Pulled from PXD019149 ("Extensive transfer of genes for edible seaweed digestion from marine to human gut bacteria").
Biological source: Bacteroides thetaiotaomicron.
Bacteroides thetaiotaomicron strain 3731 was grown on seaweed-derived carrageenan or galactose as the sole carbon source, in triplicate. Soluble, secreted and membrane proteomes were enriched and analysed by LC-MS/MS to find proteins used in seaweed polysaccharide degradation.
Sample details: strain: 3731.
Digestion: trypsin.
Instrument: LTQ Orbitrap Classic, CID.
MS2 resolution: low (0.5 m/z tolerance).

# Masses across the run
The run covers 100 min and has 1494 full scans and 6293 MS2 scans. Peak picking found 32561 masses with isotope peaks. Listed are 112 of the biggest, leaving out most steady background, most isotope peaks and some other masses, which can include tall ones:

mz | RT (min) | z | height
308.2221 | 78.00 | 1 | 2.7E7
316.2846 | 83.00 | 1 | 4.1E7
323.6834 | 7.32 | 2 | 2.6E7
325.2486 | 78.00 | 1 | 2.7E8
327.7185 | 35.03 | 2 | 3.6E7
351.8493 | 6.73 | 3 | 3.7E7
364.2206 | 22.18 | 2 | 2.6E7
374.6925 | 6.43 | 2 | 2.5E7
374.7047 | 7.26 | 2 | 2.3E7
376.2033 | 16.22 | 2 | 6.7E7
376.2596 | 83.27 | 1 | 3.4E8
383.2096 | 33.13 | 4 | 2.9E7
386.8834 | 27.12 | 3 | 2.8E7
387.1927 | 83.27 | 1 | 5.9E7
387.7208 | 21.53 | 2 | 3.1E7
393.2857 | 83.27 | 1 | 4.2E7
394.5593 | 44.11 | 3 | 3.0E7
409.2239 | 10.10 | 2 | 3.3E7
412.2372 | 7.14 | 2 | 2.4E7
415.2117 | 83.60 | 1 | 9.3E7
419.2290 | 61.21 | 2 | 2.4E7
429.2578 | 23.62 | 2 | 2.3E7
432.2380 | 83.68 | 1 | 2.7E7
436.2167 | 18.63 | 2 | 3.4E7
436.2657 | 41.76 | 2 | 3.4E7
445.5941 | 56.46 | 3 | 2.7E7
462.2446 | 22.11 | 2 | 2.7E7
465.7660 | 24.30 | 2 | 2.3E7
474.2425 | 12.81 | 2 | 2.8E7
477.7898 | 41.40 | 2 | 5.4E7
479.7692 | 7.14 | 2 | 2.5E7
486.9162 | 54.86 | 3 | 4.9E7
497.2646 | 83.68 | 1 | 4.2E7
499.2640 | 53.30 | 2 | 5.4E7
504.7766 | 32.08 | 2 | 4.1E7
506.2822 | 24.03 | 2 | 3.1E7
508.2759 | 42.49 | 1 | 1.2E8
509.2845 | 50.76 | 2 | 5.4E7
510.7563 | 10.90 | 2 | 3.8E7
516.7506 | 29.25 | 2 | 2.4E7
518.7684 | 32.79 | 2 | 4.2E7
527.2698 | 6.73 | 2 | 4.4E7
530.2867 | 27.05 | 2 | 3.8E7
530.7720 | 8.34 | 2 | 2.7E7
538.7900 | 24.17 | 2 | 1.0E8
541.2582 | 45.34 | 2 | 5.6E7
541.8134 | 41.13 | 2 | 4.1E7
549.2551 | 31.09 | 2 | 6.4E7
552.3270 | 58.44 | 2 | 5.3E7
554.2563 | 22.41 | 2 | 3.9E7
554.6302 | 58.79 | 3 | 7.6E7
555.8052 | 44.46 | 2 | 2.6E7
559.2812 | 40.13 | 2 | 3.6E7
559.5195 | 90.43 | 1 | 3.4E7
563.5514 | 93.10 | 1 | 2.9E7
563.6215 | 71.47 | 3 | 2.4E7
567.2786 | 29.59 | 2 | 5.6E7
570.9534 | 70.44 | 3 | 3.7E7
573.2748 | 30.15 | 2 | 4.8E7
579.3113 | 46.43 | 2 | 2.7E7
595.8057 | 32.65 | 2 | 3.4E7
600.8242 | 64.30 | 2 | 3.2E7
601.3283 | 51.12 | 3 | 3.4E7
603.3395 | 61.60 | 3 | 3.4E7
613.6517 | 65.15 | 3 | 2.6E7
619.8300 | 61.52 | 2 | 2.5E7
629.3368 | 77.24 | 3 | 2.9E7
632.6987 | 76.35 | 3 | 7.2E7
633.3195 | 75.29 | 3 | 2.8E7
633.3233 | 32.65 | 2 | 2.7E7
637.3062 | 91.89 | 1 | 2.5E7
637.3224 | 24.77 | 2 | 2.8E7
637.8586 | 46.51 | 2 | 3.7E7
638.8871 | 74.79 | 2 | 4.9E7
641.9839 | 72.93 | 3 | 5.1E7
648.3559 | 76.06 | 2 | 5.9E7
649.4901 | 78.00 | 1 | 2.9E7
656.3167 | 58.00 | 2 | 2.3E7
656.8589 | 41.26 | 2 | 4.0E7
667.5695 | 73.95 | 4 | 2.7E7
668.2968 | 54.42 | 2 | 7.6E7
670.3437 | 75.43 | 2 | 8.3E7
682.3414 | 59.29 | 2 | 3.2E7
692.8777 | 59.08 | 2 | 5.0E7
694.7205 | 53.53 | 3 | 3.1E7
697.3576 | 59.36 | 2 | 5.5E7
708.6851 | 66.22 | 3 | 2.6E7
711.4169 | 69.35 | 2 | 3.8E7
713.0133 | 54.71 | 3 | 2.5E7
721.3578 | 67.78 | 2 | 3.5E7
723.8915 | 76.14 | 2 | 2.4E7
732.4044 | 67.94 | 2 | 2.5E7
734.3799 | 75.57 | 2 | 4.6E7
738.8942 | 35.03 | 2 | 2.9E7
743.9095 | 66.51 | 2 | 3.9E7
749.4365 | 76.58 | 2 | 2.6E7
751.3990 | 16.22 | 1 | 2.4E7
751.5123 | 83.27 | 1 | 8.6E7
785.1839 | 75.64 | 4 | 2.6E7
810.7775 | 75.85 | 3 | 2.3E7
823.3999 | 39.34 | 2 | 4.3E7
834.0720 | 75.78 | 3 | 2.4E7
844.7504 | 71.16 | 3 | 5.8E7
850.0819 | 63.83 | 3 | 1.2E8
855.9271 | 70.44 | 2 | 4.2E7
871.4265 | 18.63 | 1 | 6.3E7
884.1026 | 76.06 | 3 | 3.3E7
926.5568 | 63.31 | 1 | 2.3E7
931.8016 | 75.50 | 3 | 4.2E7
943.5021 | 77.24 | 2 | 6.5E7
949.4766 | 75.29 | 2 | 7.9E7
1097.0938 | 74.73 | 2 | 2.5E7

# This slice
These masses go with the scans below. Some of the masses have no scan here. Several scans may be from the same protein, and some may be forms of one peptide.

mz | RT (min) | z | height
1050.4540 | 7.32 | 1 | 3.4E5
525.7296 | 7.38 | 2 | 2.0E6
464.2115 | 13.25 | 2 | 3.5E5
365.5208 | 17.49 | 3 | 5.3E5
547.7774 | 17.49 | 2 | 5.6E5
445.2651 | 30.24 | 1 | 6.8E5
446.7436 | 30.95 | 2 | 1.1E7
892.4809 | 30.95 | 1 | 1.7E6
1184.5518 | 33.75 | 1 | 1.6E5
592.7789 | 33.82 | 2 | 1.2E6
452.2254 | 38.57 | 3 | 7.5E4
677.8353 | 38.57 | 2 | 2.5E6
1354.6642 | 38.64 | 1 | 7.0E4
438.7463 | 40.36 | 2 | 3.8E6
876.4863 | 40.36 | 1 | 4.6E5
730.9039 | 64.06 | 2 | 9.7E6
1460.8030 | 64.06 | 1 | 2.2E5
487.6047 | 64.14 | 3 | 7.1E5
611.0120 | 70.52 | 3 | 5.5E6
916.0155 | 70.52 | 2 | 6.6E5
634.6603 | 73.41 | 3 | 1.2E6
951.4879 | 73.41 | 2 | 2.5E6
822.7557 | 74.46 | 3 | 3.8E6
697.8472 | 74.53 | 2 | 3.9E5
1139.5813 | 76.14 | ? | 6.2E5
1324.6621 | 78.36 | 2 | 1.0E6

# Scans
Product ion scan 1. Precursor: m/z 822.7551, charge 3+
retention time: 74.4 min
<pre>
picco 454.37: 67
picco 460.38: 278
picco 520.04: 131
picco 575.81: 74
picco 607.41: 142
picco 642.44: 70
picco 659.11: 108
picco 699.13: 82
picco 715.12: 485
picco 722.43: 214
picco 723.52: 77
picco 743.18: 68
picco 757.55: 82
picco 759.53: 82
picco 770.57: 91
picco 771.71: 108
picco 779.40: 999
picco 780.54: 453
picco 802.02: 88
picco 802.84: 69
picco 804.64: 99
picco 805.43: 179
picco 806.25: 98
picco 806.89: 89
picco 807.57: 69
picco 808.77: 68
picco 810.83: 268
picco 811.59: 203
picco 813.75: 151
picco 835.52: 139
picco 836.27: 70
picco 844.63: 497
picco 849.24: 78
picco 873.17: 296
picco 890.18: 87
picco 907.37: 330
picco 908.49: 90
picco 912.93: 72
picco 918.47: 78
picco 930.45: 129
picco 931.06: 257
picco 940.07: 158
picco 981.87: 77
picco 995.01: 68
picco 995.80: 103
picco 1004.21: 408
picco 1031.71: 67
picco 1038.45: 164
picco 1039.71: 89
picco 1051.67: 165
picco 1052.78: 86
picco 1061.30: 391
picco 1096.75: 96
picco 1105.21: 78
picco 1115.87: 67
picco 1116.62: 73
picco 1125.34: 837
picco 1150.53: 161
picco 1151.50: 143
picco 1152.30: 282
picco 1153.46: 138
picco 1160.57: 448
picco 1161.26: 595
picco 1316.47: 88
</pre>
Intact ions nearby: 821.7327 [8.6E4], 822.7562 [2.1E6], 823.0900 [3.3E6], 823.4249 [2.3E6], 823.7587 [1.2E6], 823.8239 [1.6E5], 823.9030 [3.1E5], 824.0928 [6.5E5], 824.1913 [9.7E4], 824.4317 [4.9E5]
Ions assigned:
mz,ion
460.38,y4
520.04,y9^2+
575.81,b11^2+
607.41,y5
642.44,b6
659.11,y11^2+
715.12,b13^2+
722.43,y6
723.52,y6 isotope
770.57,b7
779.40,y7
835.52,b15-H2O^2+
844.63,b15^2+
849.24,y15^2+
873.17,b16^2+
907.37,y8
908.49,y8 isotope
912.93,y16^2+
930.45,b17^2+
995.01,b18-H2O^2+
1004.21,b18^2+
1038.45,y9
1051.67,b10
1052.78,b10 isotope
1061.30,b19^2+
1105.21,y20^2+
1125.34,b20^2+
1160.57,b21^2+
1316.47,y11
Interpretation: AWTLGLKPAIVYDMQGDFNQAK
Certainty: 0.75
Alternatives: AWTLGIKPAIVYDMQGDFNQAK, 0.25
The I/L forms fit the peaks equally well.
From: Uncharacterized protein (BatF92_27460, A0A1H7NIS7)

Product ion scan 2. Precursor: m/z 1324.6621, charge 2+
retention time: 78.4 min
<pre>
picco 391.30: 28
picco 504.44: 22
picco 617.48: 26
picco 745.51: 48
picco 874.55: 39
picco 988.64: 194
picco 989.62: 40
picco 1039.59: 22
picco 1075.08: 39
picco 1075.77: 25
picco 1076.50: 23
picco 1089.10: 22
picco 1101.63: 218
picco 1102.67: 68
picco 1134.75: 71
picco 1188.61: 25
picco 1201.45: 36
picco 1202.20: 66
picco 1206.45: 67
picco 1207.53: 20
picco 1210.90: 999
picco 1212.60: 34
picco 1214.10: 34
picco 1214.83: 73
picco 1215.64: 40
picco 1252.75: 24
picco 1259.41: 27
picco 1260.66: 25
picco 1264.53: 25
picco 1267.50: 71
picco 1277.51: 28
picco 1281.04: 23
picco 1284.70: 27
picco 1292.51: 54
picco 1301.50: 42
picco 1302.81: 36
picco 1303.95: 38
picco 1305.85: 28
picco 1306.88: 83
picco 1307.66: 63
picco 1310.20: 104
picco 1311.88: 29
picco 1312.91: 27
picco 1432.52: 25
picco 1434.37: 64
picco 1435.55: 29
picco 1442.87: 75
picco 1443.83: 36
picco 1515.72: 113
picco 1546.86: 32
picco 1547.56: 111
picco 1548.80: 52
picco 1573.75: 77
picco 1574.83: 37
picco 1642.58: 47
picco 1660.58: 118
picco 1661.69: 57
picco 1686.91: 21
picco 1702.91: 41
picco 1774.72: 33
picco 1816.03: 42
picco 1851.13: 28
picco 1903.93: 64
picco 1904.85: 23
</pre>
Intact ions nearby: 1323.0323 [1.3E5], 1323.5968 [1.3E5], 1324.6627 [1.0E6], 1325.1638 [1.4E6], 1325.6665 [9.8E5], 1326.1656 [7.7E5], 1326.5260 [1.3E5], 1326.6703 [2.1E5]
Ions assigned:
mz,ion
391.30,y3
504.44,y4
617.48,y5
745.51,y6
874.55,y7
988.64,y8
989.62,y8 isotope
1101.63,y9
1102.67,y9 isotope
1188.61,b11-H2O
1206.45,b11
1207.53,b11 isotope
1210.90,y21^2+
1214.83,y10
1215.64,y10 isotope
1301.50,b12-H2O
1442.87,y12
1443.83,y12 isotope
1547.56,b14
1573.75,y13
1574.83,y13 isotope
1660.58,b15
1661.69,b15 isotope
1702.91,y14
1774.72,b16
1816.03,y15
1903.93,b17
1904.85,b17 isotope
Interpretation: DIPGDTSFLEMLDILNEQLISER
Certainty: 0.99
From: Succinate dehydrogenase (frdB, A0A0P0EKR9)

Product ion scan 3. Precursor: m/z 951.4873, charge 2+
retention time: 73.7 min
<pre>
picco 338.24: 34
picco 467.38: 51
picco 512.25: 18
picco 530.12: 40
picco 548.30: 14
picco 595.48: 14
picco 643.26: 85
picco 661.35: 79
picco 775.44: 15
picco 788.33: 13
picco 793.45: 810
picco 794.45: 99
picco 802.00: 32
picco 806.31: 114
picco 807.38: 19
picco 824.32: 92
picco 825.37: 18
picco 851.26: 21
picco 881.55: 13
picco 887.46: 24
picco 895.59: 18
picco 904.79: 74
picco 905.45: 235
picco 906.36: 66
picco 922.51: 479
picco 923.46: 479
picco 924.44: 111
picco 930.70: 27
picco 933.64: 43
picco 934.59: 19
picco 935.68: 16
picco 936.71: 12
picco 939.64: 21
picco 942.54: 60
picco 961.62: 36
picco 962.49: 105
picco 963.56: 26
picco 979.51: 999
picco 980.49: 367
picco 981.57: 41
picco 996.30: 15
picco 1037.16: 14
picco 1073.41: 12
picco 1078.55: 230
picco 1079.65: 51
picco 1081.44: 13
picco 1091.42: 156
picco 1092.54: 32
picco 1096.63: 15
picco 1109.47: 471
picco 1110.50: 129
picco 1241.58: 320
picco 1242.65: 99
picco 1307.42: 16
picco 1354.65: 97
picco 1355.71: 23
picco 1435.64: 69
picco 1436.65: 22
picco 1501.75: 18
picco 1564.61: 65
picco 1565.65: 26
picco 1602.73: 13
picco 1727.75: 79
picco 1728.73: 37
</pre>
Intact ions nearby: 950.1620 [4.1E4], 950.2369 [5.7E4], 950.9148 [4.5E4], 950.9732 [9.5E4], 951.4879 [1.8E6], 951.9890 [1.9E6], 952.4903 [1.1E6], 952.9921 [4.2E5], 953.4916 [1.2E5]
Ions assigned:
mz,ion
338.24,y2
467.38,y3
530.12,b5-H2O
548.30,b5
643.26,b6-H2O
661.35,b6
793.45,y6
794.45,y6 isotope
802.00,y13^2+
806.31,b7-H2O
807.38,b7-H2O isotope
824.32,b7
825.37,b7 isotope
851.26,y14^2+
905.45,b8-H2O or y7-NH3
922.51,y7
923.46,b8
924.44,b8 isotope
942.54,prec-H2O^2+
962.49,b9-H2O
963.56,b9-H2O isotope
979.51,y8
1078.55,y9
1079.65,y9 isotope
1091.42,b10-H2O
1092.54,b10-H2O isotope
1109.47,b10
1110.50,b10 isotope
1241.58,y10
1242.65,y10 isotope
1354.65,y11
1355.71,y11 isotope
1435.64,b13
1436.65,b13 isotope
1564.61,b14
1565.65,b14 isotope
1727.75,b15
1728.73,b15 isotope
Interpretation: SLVTFIYVGEPTQEYR
Certainty: 0.99
From: Biopolymer transport protein (BatF92_33540, A0A0P0FK63)

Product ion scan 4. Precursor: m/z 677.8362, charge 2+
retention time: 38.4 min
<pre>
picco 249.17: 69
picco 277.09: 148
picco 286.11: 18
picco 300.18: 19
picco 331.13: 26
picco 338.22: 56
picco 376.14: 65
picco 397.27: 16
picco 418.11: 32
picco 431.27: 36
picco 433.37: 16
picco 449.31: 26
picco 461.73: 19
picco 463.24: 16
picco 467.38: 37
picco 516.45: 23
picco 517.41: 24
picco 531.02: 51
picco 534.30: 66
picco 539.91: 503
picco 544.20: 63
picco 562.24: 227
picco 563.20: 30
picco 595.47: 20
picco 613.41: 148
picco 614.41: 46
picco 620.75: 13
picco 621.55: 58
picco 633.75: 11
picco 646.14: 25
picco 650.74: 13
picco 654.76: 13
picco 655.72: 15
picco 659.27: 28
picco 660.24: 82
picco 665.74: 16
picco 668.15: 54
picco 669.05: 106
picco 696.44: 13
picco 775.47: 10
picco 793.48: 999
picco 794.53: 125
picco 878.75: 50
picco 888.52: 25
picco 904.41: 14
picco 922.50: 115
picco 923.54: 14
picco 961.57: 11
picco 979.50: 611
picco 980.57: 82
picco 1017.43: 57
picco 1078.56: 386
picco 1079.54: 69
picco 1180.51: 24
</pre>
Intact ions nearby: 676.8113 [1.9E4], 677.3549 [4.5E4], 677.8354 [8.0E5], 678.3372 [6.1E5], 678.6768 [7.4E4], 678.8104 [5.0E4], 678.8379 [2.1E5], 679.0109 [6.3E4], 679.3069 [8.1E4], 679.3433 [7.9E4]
Against scan 3, the neutral mass is about 547.30 Da lighter. Recurring here: that scan's y2, y3, y6, y7, y8 and y9. Moved by the same mass: that scan's b7 to 277.09 (b2 here), b8 to 376.14 (b3 here), b10 to 562.24 (b5 here), b13 to 888.52 (b8 here), b14 to 1017.43 (b9 here).
Ions assigned:
mz,ion
249.17,a2
277.09,b2
338.22,y2
376.14,b3
449.31,y3-H2O
467.38,y3
534.30,a5
539.91,y9^2+
544.20,b5-H2O
562.24,b5
563.20,b5 isotope
621.55,y10^2+
659.27,b6
669.05,prec-H2O^2+
793.48,y6
794.53,y6 isotope
888.52,b8
922.50,y7
923.54,y7 isotope
979.50,y8
980.57,y8 isotope
1017.43,b9
1078.56,y9
1079.54,y9 isotope
1180.51,b10
Interpretation: IYVGEPTQEYR
Certainty: 0.99
From: Biopolymer transport protein (BatF92_33540, A0A0P0FK63)

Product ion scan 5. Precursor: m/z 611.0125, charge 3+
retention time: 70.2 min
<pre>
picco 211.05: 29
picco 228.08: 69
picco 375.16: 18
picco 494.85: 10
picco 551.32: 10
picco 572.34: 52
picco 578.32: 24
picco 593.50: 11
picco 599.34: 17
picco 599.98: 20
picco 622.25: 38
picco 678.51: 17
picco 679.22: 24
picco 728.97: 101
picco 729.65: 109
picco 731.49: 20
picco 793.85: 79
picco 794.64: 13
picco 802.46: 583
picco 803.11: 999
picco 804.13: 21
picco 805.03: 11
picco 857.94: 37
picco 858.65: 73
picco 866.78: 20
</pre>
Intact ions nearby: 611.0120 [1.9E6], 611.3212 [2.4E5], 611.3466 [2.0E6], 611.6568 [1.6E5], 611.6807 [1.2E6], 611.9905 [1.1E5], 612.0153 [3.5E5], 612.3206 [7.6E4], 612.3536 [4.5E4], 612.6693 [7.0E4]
Ions assigned:
mz,ion
211.05,b2-NH3
228.08,b2
375.16,b3
578.32,y15^3+
622.25,y11^2+
728.97,y13^2+
802.46,y14^2+
866.78,y15^2+
Interpretation: VQFTLPVGTELEKLEK
Certainty: 0.90
From: Biopolymer transport protein (BatF92_33540, A0A0P0FK63)

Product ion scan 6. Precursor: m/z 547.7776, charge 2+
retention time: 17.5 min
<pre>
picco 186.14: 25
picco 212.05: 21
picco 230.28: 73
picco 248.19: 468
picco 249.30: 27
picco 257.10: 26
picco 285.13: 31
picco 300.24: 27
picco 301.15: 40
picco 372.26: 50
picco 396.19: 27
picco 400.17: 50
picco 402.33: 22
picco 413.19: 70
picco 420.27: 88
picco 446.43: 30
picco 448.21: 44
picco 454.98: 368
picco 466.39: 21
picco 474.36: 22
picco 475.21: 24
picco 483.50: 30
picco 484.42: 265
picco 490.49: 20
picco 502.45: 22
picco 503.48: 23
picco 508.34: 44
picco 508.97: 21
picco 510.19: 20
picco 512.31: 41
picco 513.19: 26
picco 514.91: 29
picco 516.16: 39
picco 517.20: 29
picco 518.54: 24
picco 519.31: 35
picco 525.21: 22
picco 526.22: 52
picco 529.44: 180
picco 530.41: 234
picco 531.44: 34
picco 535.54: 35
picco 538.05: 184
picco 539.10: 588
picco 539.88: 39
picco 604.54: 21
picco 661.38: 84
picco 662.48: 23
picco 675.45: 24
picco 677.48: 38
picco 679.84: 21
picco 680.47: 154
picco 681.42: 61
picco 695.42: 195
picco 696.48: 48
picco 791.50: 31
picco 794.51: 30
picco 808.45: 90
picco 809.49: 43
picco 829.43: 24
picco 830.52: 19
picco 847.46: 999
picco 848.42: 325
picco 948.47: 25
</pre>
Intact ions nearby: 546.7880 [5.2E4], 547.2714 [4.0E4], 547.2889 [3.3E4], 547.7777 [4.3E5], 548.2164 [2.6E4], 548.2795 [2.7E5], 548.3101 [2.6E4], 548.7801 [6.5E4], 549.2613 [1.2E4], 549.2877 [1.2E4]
Ions assigned:
mz,ion
230.28,y2-H2O
248.19,y2
301.15,b3
372.26,a4
400.17,b4
402.33,y4-H2O
420.27,y4
454.98,y8^2+
512.31,y9^2+
519.31,a5
530.41,y5-H2O or b5-NH3
539.10,prec-H2O^2+
675.45,b6
677.48,y6-H2O
695.42,y6
696.48,y6 isotope
794.51,y7
829.43,b8-H2O
847.46,b8
848.42,b8 isotope
948.47,b9
Interpretation: ADNVFKGDTK
Certainty: 0.99
From: Uncharacterized protein (ERS852557_04794, A0A174WH80)

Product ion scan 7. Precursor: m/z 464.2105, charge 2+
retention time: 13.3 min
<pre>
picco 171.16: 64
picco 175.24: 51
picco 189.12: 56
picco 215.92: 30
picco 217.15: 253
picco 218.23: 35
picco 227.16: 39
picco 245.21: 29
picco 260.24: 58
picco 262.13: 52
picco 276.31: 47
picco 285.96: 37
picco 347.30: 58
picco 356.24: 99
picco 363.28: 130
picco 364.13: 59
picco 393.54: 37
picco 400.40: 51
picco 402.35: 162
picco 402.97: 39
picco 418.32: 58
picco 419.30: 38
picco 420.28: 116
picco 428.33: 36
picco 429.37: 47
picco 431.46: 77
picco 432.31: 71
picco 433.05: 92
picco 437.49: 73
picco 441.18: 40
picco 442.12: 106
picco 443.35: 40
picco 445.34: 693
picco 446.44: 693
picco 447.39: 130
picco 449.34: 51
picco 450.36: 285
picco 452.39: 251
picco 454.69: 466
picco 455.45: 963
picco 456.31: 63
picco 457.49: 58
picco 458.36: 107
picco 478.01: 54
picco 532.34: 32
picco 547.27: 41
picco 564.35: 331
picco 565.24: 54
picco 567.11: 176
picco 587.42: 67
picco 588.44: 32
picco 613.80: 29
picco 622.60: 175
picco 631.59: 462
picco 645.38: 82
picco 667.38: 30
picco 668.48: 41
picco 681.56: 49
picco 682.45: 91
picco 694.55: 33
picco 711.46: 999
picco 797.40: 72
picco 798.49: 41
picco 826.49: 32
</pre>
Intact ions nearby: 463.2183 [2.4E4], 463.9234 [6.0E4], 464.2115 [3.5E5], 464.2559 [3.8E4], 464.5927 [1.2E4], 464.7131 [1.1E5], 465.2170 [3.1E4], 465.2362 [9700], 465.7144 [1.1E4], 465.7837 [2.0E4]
Ions assigned:
mz,ion
175.24,y1
189.12,a2
217.15,b2
276.31,y2
356.24,y6^2+
363.28,y3
450.36,y4
455.45,prec-H2O^2+
564.35,y5
711.46,y6
826.49,y7
Interpretation: TDFNSSTR
Certainty: 0.99
From: Porin subfamily (BatF92_29280, A0A679HIW2)

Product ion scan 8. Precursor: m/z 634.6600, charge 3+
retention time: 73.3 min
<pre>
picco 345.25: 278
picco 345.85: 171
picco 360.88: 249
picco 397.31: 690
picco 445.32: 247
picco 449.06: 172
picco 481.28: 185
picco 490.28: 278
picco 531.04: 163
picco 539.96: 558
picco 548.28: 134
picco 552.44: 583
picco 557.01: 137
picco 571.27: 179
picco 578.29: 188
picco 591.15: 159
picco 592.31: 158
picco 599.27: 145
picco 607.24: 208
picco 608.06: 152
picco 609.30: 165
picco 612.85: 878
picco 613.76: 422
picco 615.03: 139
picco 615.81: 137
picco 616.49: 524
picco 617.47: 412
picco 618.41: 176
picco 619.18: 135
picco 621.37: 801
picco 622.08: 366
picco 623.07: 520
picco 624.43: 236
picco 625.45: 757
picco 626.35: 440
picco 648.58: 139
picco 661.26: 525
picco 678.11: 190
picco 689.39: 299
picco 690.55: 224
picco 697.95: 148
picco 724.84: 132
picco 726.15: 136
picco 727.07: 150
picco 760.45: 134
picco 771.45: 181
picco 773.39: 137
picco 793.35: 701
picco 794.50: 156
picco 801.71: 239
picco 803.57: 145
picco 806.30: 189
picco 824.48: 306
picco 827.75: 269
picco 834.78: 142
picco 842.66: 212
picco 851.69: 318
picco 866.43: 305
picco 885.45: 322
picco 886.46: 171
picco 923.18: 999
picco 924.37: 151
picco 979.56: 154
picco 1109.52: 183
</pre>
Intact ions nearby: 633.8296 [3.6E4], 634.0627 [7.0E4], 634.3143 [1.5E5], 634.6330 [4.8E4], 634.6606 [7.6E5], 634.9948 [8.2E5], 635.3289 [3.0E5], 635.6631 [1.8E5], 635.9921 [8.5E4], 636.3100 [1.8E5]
The same neutral mass as scan 3, at another charge and at about the same time. The peaks in common include scan 3's b5, b6, b7, b10, y6, y8, y13^2+ and y14^2+.
Ions assigned:
mz,ion
397.31,y6^2+
449.06,y3-H2O
490.28,y8^2+
539.96,y9^2+
548.28,b5
621.37,y10^2+
661.26,b6
678.11,y11^2+ or y5-H2O
793.35,y6
794.50,y6 isotope
801.71,y13^2+
806.30,b7-H2O
824.48,b7
851.69,y14^2+
979.56,y8
1109.52,b10
Interpretation: SLVTFIYVGEPTQEYR
Certainty: 0.90
From: Biopolymer transport protein (BatF92_33540, A0A0P0FK63)

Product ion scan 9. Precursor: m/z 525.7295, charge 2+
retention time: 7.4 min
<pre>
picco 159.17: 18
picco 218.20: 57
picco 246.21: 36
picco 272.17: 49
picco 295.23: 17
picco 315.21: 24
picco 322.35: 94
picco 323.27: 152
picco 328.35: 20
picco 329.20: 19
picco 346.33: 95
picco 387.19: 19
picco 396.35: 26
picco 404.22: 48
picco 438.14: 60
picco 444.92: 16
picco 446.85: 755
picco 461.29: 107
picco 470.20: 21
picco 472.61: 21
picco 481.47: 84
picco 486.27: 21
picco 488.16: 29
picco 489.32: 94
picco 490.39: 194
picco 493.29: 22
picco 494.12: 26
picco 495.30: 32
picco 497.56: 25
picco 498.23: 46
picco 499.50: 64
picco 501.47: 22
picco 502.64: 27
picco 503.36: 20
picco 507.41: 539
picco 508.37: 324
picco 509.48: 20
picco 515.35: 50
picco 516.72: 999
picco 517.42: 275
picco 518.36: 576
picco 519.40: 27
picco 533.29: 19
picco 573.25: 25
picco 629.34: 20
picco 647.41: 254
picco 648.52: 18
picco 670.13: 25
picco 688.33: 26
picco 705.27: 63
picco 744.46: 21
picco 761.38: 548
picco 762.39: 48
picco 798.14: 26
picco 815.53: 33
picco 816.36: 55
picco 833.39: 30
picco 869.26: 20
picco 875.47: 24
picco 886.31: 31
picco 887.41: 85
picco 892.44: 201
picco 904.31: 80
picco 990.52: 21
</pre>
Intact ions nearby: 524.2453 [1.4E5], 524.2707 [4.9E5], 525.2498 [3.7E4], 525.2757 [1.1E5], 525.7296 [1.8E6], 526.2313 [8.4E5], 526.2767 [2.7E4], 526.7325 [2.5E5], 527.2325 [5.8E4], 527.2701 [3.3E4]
Ions assigned:
mz,ion
159.17,b2
218.20,y2
272.17,b3-H2O
346.33,y3
387.19,b4-NH3
404.22,b4
446.85,y8^2+
461.29,y4
481.47,y9-H2O^2+
490.39,y9^2+
515.35,b5-H2O
516.72,prec-H2O^2+
518.36,y5
519.40,y5 isotope
533.29,b5
573.25,b6-NH3
629.34,y6-H2O
647.41,y6
648.52,y6 isotope
688.33,b7-NH3
705.27,b7
744.46,y7-NH3
761.38,y7
762.39,y7 isotope
816.36,b8-NH3
833.39,b8
875.47,y8-NH3
886.31,b9-H2O
887.41,b9-NH3
892.44,y8
904.31,b9
Interpretation: ASMNEGDQAK
Certainty: 0.99
From: Biopolymer transport protein (BatF92_33540, A0A0P0FK63)

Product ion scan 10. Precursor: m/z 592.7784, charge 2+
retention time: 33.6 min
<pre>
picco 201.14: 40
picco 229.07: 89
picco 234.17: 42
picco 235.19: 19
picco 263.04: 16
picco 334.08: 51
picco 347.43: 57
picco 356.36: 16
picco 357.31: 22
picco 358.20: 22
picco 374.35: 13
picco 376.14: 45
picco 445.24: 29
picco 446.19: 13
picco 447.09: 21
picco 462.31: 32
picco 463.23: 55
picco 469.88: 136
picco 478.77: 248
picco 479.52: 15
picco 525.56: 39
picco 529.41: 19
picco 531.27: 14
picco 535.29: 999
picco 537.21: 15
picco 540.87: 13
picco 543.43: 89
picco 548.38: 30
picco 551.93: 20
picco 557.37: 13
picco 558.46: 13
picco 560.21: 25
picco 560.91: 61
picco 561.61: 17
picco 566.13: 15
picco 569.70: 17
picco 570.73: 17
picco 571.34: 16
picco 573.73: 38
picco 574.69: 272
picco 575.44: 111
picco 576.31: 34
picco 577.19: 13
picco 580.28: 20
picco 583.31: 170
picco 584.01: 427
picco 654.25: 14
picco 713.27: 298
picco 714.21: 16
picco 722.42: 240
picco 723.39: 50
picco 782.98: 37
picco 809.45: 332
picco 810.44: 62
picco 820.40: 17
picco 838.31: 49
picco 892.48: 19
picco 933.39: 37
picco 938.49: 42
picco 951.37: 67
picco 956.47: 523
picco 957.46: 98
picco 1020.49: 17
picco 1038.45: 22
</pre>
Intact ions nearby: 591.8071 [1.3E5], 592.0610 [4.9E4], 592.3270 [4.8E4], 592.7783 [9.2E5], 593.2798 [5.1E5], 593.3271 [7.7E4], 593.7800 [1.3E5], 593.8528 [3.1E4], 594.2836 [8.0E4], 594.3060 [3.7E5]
Ions assigned:
mz,ion
201.14,a2
229.07,b2
234.17,y2
358.20,b3-H2O
376.14,b3
462.31,y4
463.23,b4
469.88,y8-H2O^2+
478.77,y8^2+
543.43,y9^2+
560.21,b5
584.01,prec-H2O^2+
722.42,y6
809.45,y7
838.31,b7
933.39,b8-H2O
938.49,y8-H2O
951.37,b8
956.47,y8
957.46,y8 isotope
1038.45,b9
Interpretation: VEM(ox)SPYDLSK
Certainty: 0.99
From: Translation initiation factor IF-1 (infA, Q8A498)

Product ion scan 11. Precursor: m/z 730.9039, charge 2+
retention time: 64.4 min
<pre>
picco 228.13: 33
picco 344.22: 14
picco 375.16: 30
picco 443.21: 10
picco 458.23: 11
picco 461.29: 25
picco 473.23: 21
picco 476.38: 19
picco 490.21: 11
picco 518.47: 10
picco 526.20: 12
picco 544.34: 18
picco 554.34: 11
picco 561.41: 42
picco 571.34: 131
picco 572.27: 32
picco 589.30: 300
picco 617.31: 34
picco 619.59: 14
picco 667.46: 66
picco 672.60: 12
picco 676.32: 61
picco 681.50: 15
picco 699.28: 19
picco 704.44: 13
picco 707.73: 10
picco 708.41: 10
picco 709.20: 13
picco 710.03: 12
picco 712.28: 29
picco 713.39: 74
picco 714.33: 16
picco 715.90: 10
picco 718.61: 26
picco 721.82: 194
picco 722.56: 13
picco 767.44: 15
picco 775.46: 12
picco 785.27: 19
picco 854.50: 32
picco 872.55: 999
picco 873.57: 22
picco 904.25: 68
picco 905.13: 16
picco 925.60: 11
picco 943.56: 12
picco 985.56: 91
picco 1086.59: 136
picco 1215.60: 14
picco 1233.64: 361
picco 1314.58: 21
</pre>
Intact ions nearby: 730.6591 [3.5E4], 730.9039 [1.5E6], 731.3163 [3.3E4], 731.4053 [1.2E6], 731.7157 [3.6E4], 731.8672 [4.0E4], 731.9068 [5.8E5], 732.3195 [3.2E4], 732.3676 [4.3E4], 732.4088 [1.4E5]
Against scan 5, this peptide measures about 370.22 Da lighter. Shared peaks include that scan's b2 and b3. Shifted by that mass, divided by the ion's charge: that scan's y14^2+ to 617.31 (y11^2+ here).
Ions assigned:
mz,ion
228.13,b2
375.16,b3
561.41,a5
571.34,b5-H2O
589.30,b5
617.31,y11^2+
676.32,y6
721.82,prec-H2O^2+
854.50,y8-H2O
872.55,y8
873.57,y8 isotope
985.56,y9
1086.59,y10
1233.64,y11
1314.58,b12
Interpretation: VQFTLPVGTELEK
Certainty: 0.99
From: Biopolymer transport protein (BatF92_33540, A0A0P0FK63)

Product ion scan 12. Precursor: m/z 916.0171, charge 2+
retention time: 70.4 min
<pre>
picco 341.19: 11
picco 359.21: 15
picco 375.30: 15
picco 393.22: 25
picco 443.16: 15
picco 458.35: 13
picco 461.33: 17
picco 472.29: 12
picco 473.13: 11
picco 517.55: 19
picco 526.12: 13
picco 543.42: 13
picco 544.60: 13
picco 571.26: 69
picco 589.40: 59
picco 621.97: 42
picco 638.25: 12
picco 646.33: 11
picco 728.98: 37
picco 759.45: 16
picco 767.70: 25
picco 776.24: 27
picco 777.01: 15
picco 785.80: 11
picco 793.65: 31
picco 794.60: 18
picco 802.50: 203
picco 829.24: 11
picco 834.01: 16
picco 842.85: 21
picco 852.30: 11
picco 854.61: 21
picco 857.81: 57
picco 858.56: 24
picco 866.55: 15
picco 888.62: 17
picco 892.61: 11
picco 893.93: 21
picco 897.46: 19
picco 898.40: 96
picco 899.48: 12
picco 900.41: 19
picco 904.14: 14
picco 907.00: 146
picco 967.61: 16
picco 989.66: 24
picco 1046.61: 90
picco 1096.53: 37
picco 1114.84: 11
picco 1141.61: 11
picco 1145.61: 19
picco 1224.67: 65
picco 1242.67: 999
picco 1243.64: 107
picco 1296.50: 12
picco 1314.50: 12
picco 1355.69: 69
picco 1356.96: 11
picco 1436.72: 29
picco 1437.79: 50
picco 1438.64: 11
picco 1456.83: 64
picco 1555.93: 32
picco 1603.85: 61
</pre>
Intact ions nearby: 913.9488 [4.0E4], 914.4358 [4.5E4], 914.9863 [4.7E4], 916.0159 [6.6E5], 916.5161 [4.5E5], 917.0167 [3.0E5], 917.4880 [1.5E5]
Same neutral mass as scan 5, in a different charge state and at about the same time. The peaks in common include that scan's y11^2+, y13^2+ and y14^2+.
Ions assigned:
mz,ion
571.26,b5-H2O
589.40,b5
621.97,y11^2+
728.98,y13^2+
759.45,y6
793.65,y14-H2O^2+
802.50,y14^2+
907.00,prec-H2O^2+
989.66,y8
1046.61,y9
1224.67,y11-H2O
1242.67,y11
1243.64,y11 isotope
1355.69,y12
1456.83,y13
1555.93,b14
1603.85,y14
Interpretation: VQFTLPVGTELEKLEK
Certainty: 0.99
From: Biopolymer transport protein (BatF92_33540, A0A0P0FK63)

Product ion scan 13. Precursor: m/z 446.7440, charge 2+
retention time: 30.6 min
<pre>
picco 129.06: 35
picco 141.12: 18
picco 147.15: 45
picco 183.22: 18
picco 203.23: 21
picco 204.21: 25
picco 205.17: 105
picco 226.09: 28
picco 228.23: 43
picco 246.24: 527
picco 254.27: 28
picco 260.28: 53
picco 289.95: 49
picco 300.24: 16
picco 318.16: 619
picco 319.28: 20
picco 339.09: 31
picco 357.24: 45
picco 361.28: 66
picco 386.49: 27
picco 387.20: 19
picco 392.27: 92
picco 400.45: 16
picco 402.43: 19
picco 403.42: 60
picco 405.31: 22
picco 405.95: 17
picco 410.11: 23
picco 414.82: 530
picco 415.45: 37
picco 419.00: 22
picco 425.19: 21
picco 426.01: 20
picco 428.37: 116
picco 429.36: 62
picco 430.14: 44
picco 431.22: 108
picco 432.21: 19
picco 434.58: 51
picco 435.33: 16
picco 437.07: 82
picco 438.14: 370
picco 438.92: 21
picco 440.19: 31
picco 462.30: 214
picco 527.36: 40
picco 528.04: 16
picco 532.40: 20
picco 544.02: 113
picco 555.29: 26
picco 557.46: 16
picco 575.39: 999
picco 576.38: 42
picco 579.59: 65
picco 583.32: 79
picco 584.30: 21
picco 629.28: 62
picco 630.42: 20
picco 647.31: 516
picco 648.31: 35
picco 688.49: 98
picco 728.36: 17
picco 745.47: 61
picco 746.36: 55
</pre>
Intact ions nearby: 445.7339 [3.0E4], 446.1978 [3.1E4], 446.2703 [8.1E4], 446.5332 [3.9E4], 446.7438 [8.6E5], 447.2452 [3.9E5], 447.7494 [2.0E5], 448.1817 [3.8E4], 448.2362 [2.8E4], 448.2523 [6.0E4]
Ions assigned:
mz,ion
147.15,y1
205.17,b2
228.23,y2-H2O
246.24,y2
318.16,b3
361.28,y3
431.22,b4
432.21,b4 isotope
438.14,prec-H2O^2+
462.30,y4
532.40,b5
575.39,y5
576.38,y5 isotope
629.28,b6-H2O
630.42,b6-H2O isotope
647.31,b6
648.31,b6 isotope
688.49,y6
745.47,y7
Interpretation: M(ox)GIITDVK
Certainty: 0.99
From: Biopolymer transport protein (BatF92_33540, A0A0P0FK63)

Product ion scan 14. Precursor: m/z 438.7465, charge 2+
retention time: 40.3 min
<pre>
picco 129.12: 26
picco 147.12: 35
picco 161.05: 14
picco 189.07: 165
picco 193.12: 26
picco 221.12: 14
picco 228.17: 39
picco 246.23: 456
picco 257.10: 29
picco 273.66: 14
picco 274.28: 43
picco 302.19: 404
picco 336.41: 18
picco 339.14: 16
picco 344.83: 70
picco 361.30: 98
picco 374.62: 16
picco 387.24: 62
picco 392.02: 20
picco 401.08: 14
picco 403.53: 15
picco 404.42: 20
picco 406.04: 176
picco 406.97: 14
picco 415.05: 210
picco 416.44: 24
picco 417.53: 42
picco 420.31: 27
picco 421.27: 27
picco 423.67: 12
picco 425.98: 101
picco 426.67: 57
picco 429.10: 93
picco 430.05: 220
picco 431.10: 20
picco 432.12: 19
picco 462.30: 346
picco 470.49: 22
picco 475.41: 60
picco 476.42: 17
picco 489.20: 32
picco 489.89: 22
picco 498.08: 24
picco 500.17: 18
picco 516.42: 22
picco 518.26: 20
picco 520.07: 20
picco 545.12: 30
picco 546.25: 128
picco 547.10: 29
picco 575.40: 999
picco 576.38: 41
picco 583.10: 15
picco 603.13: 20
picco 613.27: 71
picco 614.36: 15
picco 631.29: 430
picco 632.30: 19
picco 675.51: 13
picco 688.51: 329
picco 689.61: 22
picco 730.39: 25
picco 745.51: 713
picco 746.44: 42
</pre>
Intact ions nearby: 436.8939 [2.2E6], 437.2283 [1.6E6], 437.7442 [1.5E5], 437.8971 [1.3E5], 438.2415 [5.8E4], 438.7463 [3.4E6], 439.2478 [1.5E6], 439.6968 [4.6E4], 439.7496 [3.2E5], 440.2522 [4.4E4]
Relative to scan 13, this peptide measures about 16.00 Da lighter. The peaks in common include scan 13's y1, y2, y3, y4, y5, y6 and y7. Shifted by that mass: scan 13's b2 to 189.07, b3 to 302.19, b5 to 516.42, b6 to 631.29.
Ions assigned:
mz,ion
129.12,y1-H2O
147.12,y1
189.07,b2
228.17,y2-H2O
246.23,y2
274.28,a3
302.19,b3
344.83,y6^2+
361.30,y3
387.24,a4
430.05,prec-H2O^2+
462.30,y4
516.42,b5
575.40,y5
576.38,y5 isotope
613.27,b6-H2O
614.36,b6-H2O isotope
631.29,b6
632.30,b6 isotope
688.51,y6
689.61,y6 isotope
730.39,b7
745.51,y7
746.44,y7 isotope
Interpretation: MGIITDVK
Certainty: 0.99
From: Biopolymer transport protein (BatF92_33540, A0A0P0FK63)

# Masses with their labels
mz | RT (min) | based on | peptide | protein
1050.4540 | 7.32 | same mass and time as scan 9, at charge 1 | ASMNEGDQAK | Biopolymer transport protein (A0A0P0FK63)
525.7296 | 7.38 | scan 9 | ASMNEGDQAK | Biopolymer transport protein (A0A0P0FK63)
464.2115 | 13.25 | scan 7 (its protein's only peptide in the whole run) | TDFNSSTR | Porin subfamily (A0A679HIW2) (rests on one peptide)
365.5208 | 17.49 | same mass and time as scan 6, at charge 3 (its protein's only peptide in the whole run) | ADNVFKGDTK | Uncharacterized protein (A0A174WH80) (rests on one peptide)
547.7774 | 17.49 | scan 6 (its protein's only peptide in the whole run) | ADNVFKGDTK | Uncharacterized protein (A0A174WH80) (rests on one peptide)
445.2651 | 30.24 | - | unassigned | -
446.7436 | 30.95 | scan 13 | M(ox)GIITDVK | Biopolymer transport protein (A0A0P0FK63)
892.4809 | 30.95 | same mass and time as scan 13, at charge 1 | M(ox)GIITDVK | Biopolymer transport protein (A0A0P0FK63)
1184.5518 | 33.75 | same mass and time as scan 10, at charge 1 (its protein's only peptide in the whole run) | VEM(ox)SPYDLSK | infA (rests on one peptide)
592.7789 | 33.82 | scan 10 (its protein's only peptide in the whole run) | VEM(ox)SPYDLSK | infA (rests on one peptide)
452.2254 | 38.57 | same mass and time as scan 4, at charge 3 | IYVGEPTQEYR | Biopolymer transport protein (A0A0P0FK63)
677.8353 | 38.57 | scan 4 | IYVGEPTQEYR | Biopolymer transport protein (A0A0P0FK63)
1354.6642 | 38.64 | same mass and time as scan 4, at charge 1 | IYVGEPTQEYR | Biopolymer transport protein (A0A0P0FK63)
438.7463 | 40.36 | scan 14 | MGIITDVK | Biopolymer transport protein (A0A0P0FK63)
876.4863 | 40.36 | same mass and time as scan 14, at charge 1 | MGIITDVK | Biopolymer transport protein (A0A0P0FK63)
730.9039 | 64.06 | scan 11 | VQFTLPVGTELEK | Biopolymer transport protein (A0A0P0FK63)
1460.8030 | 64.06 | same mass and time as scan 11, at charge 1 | VQFTLPVGTELEK | Biopolymer transport protein (A0A0P0FK63)
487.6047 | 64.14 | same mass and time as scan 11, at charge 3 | VQFTLPVGTELEK | Biopolymer transport protein (A0A0P0FK63)
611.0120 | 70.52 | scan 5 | VQFTLPVGTELEKLEK | Biopolymer transport protein (A0A0P0FK63)
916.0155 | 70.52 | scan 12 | VQFTLPVGTELEKLEK | Biopolymer transport protein (A0A0P0FK63)
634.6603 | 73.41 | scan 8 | SLVTFIYVGEPTQEYR | Biopolymer transport protein (A0A0P0FK63)
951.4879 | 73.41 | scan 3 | SLVTFIYVGEPTQEYR | Biopolymer transport protein (A0A0P0FK63)
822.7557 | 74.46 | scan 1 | AWTLGLKPAIVYDMQGDFNQAK (I or L uncertain) | Uncharacterized protein (A0A1H7NIS7)
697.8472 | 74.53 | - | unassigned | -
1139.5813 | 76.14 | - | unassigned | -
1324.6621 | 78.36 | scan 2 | DIPGDTSFLEMLDILNEQLISER | frdB

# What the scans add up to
- Scans 3, 4, 5, 8, 9, 11, 12, 13 and 14: 6 peptides of Biopolymer transport protein (BatF92_33540, A0A0P0FK63). These scans cover residues 44-59, 61-76, 106-115 and 128-135 of its 156 residues.